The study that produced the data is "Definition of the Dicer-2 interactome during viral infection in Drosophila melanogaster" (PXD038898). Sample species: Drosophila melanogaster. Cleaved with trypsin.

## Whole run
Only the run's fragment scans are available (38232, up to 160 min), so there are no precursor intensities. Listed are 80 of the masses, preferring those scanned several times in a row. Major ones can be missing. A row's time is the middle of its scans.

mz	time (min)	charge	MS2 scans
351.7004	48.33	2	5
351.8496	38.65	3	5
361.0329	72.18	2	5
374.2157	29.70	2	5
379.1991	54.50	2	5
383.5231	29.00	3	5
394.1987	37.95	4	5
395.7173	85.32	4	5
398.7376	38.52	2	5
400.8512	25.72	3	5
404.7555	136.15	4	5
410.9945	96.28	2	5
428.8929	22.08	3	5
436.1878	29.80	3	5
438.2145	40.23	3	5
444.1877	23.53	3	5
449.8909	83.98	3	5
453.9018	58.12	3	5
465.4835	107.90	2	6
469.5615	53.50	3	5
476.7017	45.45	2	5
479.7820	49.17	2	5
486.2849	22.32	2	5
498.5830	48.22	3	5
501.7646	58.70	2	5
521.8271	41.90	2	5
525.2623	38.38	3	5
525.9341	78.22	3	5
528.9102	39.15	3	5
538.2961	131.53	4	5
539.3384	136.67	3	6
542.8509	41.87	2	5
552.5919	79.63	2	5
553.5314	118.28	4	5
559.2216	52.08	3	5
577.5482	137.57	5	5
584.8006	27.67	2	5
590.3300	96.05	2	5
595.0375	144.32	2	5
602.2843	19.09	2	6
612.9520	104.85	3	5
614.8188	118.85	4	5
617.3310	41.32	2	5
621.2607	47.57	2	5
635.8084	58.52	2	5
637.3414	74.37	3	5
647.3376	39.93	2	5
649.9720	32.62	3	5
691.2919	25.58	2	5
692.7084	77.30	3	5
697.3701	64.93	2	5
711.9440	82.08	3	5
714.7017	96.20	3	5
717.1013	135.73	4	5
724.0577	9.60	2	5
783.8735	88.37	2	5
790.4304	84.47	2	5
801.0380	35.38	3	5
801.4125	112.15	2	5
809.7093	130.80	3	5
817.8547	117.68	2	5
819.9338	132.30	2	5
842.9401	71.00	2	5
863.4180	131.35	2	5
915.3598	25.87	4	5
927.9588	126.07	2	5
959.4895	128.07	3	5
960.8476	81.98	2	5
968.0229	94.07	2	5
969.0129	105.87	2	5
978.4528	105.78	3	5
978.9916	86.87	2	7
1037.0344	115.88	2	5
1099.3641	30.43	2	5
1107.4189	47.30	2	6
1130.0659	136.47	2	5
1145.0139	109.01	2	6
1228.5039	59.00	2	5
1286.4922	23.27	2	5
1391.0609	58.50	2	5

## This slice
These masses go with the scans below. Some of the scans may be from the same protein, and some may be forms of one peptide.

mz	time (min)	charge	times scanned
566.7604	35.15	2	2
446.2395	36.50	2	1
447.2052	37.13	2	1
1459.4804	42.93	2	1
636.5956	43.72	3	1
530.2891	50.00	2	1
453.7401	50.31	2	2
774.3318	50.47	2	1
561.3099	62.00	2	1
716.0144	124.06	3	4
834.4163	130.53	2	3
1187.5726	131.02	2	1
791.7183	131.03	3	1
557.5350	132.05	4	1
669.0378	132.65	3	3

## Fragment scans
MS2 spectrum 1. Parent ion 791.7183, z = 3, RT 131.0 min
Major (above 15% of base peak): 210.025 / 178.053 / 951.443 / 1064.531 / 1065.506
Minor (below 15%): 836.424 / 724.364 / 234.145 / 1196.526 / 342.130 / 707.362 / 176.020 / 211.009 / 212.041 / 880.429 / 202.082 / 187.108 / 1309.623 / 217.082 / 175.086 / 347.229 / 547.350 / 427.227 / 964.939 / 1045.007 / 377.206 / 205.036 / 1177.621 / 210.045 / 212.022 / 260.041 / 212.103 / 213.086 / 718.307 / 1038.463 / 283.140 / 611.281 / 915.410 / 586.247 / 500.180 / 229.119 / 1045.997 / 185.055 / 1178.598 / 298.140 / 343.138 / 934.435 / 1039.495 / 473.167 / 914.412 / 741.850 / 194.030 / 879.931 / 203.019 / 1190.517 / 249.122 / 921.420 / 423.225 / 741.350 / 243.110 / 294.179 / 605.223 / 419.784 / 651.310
Match: LAQNPAEPDEMLLDEC(cam)SLLSK (0.99)
From: Mediator of RNA polymerase II transcription subunit 16 (MED16, Q9W278)
Peaks accounted for: y8 951.443, y9 1064.531, b10 1065.506, y7 836.424, b7 724.364, y2 234.145, b11 1196.526, int. EPD 342.130, y6 707.362, b12 1309.623, y3 347.229, y5 547.350, b4 427.227, y17-18^2+ 964.939, y10 1177.621, int. NPA 283.140, int. PAE 298.140, y8-17 934.435

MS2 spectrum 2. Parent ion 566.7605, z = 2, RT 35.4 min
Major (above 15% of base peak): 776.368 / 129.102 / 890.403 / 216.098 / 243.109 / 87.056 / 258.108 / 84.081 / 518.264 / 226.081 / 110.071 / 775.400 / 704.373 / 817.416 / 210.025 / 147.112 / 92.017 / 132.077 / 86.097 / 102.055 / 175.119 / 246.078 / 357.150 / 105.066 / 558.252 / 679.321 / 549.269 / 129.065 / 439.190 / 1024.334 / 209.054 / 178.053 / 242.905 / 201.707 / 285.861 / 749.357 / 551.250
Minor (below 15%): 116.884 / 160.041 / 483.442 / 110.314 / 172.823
Match: NQNPQDFNR (0.99)
From: IP16222p1 (CG5792-RD, G4LU74)
Peaks accounted for: y6 776.368, y7 890.403, b2 243.109, a1 87.056, b2-17 226.081, y1 175.119, b3 357.150, precursor-17^2+ 558.252, y5 679.321, y4 551.250

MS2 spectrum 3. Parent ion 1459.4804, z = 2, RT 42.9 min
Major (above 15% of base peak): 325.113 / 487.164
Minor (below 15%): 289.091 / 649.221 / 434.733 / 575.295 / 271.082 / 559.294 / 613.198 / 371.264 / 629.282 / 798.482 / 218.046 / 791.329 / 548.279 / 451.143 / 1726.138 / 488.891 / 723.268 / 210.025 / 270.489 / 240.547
Match: unknown

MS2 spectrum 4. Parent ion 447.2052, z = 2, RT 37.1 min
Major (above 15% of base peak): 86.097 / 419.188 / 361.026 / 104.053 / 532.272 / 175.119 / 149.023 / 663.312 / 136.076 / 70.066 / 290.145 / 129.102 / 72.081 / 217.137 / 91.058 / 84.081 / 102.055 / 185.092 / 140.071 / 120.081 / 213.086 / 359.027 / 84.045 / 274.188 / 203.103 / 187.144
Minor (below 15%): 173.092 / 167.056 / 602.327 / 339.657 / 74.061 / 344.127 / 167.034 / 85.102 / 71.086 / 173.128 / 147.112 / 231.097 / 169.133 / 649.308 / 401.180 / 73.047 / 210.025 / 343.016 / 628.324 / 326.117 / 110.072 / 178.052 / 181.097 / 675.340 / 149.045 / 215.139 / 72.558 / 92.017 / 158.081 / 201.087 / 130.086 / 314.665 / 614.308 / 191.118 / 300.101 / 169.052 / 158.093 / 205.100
Match: ETMIEDR (0.99)
From: Uncharacterized protein, isoform B (Dmel\CG10600, B7YZX6)
Peaks accounted for: immonium L/I 86.097, y3 419.188, immonium M 104.053, y4 532.272, y1 175.119, y5 663.312, y2 290.145, a1 102.055, b2-18 213.086, immonium E-18 84.045, a2 203.103, immonium T 74.061, b3-18 344.127, b2 231.097, y3-18 401.180, y1-17 158.093

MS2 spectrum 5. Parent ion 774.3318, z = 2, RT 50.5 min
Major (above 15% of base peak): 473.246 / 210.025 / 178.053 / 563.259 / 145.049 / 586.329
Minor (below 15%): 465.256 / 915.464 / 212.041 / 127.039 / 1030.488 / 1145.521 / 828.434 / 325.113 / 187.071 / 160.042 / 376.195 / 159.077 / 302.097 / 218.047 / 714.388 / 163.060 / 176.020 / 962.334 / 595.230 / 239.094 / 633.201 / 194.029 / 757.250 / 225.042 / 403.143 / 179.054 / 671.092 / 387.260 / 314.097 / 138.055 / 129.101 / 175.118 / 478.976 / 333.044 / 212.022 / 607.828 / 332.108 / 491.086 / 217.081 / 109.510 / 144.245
Match: DADTDDSNQLPGGSR (0.99)
From: 7SK snRNA methylphosphate capping enzyme bin3 (bin3, Q7K480)
Peaks accounted for: y5 473.246, y6 586.329, y9 915.464, y10 1030.488, y11 1145.521, y8 828.434, b2 187.071, y4 376.195, a2 159.077, b3 302.097, y7 714.388, b9 962.334, b6 633.201, b4 403.143, int. DTD-18 314.097, y1 175.118, int. DTD 332.108, int. DT 217.081

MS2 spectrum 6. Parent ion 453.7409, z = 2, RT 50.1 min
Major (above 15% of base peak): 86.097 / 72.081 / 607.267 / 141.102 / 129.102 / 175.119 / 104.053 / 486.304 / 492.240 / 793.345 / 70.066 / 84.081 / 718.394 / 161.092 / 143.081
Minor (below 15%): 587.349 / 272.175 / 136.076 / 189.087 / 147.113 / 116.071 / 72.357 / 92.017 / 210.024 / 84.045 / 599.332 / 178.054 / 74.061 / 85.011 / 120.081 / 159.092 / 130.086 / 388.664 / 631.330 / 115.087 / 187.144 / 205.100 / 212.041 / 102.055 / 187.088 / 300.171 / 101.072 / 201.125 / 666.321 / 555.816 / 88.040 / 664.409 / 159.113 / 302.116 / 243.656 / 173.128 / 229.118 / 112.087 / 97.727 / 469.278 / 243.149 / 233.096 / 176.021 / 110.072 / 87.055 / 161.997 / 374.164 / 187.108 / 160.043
Match: STMTPTLR (0.95)
From: 7SK snRNA methylphosphate capping enzyme bin3 (bin3, Q7K480)
Peaks accounted for: immonium L/I 86.097, y1 175.119, immonium M 104.053, y4 486.304, immonium P 70.066, y6 718.394, a2 161.092, y5 587.349, b2 189.087, immonium T 74.061, b3-18 302.116, y4^2+ 243.656, immonium R-17 112.087, y4-17 469.278

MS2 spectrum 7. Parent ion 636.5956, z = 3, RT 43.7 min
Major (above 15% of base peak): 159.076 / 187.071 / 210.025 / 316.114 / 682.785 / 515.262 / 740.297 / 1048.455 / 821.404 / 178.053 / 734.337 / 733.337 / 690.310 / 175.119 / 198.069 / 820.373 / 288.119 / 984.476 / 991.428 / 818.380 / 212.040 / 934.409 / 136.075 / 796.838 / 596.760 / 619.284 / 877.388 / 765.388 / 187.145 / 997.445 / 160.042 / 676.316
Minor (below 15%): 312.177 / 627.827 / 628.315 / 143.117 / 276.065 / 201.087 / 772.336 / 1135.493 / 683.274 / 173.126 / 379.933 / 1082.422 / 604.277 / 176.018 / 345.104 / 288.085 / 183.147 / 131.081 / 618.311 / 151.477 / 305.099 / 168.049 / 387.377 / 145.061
Match: DAELDGDGSGGGGSGGGSYHR (0.99)
From: 7SK snRNA methylphosphate capping enzyme bin3 (bin3, Q7K480)
Peaks accounted for: a2 159.076, b2 187.071, b3 316.114, y16^2+ 682.785, y17^2+ 740.297, y12 1048.455, y7 733.337, y1 175.119, y8 820.373, a3 288.119, y11 991.428, y10 934.409, immonium Y 136.075, y18^2+ 796.838, y14^2+ 596.760, y9 877.388, y6 676.316, y2 312.177, int. AE 201.087, y13 1135.493, int. DGDG 345.104, int. DGD 288.085, int. GS 145.061

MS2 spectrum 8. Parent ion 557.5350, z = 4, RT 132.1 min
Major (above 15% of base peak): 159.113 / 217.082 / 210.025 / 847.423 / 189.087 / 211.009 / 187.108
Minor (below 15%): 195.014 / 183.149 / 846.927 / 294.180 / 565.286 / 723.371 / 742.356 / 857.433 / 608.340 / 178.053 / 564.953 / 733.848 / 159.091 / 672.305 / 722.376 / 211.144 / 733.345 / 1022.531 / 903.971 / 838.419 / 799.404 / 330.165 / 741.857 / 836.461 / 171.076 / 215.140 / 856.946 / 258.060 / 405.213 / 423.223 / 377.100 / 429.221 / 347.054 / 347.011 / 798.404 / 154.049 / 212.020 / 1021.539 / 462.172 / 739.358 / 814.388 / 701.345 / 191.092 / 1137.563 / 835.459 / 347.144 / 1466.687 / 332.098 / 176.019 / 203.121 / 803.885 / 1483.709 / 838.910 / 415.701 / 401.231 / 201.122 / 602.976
Match: no reliable match

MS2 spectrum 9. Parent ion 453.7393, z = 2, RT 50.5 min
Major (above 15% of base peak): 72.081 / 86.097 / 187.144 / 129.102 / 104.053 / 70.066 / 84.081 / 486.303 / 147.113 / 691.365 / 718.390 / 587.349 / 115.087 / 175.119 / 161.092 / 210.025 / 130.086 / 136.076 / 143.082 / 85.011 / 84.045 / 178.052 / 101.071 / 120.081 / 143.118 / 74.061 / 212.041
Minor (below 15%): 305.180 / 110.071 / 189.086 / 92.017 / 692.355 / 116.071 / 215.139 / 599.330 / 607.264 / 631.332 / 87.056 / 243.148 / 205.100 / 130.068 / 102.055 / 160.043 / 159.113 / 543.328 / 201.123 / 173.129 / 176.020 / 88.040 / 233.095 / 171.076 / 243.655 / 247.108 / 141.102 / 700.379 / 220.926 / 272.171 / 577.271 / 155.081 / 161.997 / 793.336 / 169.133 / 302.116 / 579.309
The same precursor as scan 6 and at about the same time. Shared peaks include that scan's b2, y1, y4, y4^2+, y5 and y6.
Match: STMTPTLR (0.95)
From: 7SK snRNA methylphosphate capping enzyme bin3 (bin3, Q7K480)
Peaks accounted for: immonium L/I 86.097, immonium M 104.053, immonium P 70.066, y4 486.303, y6 718.390, y5 587.349, y1 175.119, a2 161.092, immonium T 74.061, b2 189.086, b2-18 171.076, y4^2+ 243.655, y6-18 700.379, b3-18 302.116

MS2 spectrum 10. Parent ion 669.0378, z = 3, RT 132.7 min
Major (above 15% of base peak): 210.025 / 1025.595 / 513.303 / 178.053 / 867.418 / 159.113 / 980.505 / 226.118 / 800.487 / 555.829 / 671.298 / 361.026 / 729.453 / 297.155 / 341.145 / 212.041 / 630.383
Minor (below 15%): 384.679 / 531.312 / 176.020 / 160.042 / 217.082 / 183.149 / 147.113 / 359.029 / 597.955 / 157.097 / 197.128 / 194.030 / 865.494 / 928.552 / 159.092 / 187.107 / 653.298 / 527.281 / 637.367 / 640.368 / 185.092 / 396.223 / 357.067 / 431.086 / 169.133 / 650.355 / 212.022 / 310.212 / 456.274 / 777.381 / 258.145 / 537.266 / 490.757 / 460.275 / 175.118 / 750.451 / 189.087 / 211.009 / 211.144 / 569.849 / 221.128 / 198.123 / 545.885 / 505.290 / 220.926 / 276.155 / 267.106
Match: SKDPGADPVLPQAVVAALEK (0.99)
From: Uncharacterized protein, isoform B (Dmel\CG10600, B7YZX6)
Peaks accounted for: y10 1025.595, y10^2+ 513.303, b9 867.418, b10 980.505, int. PGA 226.118, y8 800.487, b7 671.298, y7 729.453, int. PQA 297.155, int. DPGA 341.145, y6 630.383, b8^2+ 384.679, y5 531.312, y1 147.113, y9 928.552, b7-18 653.298, int. PQAV 396.223, int. PVL 310.212, y2-18 258.145, int. PGADPV 537.266, b10^2+ 490.757, y4 460.275, y11^2+ 569.849, b2-18 198.123, y2 276.155

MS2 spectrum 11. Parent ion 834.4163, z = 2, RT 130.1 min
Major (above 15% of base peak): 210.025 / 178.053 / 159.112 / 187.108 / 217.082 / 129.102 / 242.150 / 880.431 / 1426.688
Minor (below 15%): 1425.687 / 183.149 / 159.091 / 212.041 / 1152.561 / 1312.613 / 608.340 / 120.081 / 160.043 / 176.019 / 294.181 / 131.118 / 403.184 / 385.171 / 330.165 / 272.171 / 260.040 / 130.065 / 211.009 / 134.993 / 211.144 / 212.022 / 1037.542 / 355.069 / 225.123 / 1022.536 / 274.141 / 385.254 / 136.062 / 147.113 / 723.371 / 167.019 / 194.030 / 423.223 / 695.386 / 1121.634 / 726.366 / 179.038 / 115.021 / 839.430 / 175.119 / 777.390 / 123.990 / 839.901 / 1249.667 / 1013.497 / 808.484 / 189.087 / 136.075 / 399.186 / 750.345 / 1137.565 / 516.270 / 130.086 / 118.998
Match: IQLC(cam)DNDIYFLPR with an M+1 precursor (0.99)
From: Uncharacterized protein, isoform B (Dmel\CG10600, B7YZX6)
Peaks accounted for: b2 242.150, y11 isotope 1426.688, y11 1425.687, y9 1152.561, y10 1312.613, immonium F 120.081, y2 272.171, y8 1037.542, b2-17 225.123, y3 385.254, y5 695.386, y1 175.119, y6 808.484, immonium Y 136.075

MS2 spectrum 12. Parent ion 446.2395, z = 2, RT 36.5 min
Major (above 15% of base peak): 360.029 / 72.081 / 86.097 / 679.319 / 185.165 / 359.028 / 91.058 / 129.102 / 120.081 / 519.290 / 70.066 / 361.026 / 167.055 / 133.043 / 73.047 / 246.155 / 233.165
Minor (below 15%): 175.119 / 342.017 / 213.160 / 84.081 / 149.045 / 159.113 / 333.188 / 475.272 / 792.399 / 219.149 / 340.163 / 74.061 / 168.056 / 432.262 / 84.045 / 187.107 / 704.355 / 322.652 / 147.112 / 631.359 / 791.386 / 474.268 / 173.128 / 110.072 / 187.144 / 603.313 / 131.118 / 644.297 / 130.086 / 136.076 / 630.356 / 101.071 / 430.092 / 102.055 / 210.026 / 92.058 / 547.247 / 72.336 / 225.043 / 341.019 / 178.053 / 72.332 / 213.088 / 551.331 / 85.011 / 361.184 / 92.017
Match: VLC(cam)SVSAR (0.99)
From: Mediator of RNA polymerase II transcription subunit 16 (MED16, Q9W278)
Peaks accounted for: immonium V 72.081, immonium L/I 86.097, y6 679.319, a2 185.165, y5 519.290, immonium C(cam) 133.043, y2 246.155, y1 175.119, b2 213.160, y3 333.188, y7 792.399, y6^2+ 340.163

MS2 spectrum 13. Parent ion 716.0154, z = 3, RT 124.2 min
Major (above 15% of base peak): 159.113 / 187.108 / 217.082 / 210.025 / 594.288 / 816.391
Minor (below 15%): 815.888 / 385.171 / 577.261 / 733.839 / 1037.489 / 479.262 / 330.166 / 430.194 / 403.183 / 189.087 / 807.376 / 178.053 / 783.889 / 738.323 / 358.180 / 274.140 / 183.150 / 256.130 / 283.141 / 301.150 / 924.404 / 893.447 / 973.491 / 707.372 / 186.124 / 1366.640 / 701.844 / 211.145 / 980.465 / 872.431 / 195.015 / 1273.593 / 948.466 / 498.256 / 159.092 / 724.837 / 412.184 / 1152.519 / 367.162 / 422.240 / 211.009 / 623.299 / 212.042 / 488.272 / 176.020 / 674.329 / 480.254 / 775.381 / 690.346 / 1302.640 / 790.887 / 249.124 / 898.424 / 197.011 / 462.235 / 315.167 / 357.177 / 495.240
Match: no reliable match

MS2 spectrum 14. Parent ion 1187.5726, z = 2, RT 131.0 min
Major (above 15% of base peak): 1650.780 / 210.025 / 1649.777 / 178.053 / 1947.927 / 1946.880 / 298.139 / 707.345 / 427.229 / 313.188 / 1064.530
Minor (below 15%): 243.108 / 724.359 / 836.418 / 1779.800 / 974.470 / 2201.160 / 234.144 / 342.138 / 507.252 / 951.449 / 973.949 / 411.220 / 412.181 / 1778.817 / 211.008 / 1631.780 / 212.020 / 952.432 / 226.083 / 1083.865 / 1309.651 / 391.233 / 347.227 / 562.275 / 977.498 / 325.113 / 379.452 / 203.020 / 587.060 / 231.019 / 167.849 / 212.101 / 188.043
Match: LAQNPAEPDEMLLDEC(cam)SLLSK with an M+1 precursor (0.90)
From: Mediator of RNA polymerase II transcription subunit 16 (MED16, Q9W278)
Peaks accounted for: y14 isotope 1650.780, y14 1649.777, y17 1946.880, int. PAE 298.139, b7-17 707.345, b4 427.229, b3 313.188, y9 1064.530, b7 724.359, y7 836.418, y2 234.144, b5-17 507.252, y8 951.449, y17^2+ 973.949, int. NPAE 412.181, y15 1778.817, y14-18 1631.780, y3 347.227

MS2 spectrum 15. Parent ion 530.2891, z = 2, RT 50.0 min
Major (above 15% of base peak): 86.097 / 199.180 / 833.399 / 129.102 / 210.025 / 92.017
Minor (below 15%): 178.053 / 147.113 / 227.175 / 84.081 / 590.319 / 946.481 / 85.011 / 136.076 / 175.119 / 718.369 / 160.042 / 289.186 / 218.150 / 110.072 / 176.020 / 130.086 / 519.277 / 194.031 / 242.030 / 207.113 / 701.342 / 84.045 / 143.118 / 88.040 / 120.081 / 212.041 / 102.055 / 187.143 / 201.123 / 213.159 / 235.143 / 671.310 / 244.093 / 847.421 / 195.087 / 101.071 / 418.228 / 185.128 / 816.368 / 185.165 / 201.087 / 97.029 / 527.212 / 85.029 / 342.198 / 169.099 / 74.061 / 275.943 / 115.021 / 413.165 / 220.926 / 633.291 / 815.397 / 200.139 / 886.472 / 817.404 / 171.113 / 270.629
Match: LLDQATEAAK (0.99)
From: Zinc finger CCCH domain-containing protein 15 homolog (CG8635, Q7JWR9)
Peaks accounted for: immonium L/I 86.097, a2 199.180, y8 833.399, y1-18 129.102, y1 147.113, b2 227.175, immonium K-17 84.081, y6 590.319, y9 946.481, y7 718.369, y3 289.186, y2 218.150, y1-17 130.086, y5 519.277, y7-17 701.342, immonium E-18 84.045, immonium D 88.040, immonium E 102.055, y2-17 201.123, int. DQ 244.093, immonium Q 101.071, y4 418.228, y8-17 816.368, int. EA 201.087, b3 342.198, immonium T 74.061, y8-18 815.397, y2-18 200.139

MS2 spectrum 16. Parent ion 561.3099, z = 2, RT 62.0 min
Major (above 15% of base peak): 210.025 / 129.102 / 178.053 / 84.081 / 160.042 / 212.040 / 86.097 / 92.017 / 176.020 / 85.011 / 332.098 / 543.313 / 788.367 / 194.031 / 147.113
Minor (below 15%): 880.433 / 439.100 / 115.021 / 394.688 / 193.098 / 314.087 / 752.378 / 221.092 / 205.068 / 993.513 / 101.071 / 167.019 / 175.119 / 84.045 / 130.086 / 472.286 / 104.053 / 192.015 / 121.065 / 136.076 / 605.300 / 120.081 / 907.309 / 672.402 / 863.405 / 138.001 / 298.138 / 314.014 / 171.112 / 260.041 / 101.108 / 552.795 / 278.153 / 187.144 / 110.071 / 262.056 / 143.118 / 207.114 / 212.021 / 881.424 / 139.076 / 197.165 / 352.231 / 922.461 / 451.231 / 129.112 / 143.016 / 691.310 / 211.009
Match: KLQFAQQMK (0.99)
From: PTB domain-containing adapter protein ced-6 (ced-6, Q7JUY7)
Peaks accounted for: y1-18 129.102, immonium K-17 84.081, immonium L/I 86.097, y1 147.113, y7 880.433, y6 752.378, y8 993.513, immonium Q 101.071, immonium Q-17 84.045, y1-17 130.086, immonium M 104.053, y5 605.300, immonium F 120.081, y7-17 863.405, a1 101.108, precursor-17^2+ 552.795, y2 278.153, b3-18 352.231

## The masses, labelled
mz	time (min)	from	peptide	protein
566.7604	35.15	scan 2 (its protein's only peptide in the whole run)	NQNPQDFNR	IP16222p1 (G4LU74) (rests on one peptide)
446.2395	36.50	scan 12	VLC(cam)SVSAR	MED16
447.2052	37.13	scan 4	ETMIEDR	Uncharacterized protein, isoform B (B7YZX6)
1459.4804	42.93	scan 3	unlabelled	-
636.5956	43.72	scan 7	DAELDGDGSGGGGSGGGSYHR	bin3
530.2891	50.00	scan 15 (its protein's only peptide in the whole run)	LLDQATEAAK	CG8635 (rests on one peptide)
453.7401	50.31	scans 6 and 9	STMTPTLR	bin3
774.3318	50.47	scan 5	DADTDDSNQLPGGSR	bin3
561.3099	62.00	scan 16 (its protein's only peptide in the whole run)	KLQFAQQMK	ced-6 (rests on one peptide)
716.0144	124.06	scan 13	unlabelled	-
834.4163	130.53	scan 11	IQLC(cam)DNDIYFLPR with an M+1 precursor	Uncharacterized protein, isoform B (B7YZX6)
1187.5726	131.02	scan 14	LAQNPAEPDEMLLDEC(cam)SLLSK with an M+1 precursor	MED16
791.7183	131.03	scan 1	LAQNPAEPDEMLLDEC(cam)SLLSK	MED16
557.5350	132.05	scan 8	unlabelled	-
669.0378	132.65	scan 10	SKDPGADPVLPQAVVAALEK	Uncharacterized protein, isoform B (B7YZX6)

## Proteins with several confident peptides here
- Scans 1, 12 and 14: 2 peptides of Mediator of RNA polymerase II transcription subunit 16 (MED16, Q9W278). These scans cover residues 23-30 and 685-705 of its 818 residues.
- Scans 4, 10 and 11: 3 peptides of Uncharacterized protein, isoform B (Dmel\CG10600, B7YZX6). These scans cover residues 326-345, 753-759 and 849-861 of its 1406 residues.
- Scans 5, 6, 7 and 9: 3 peptides of 7SK snRNA methylphosphate capping enzyme bin3 (bin3, Q7K480). These scans cover residues 17-24, 1254-1274 and 1299-1313 of its 1367 residues.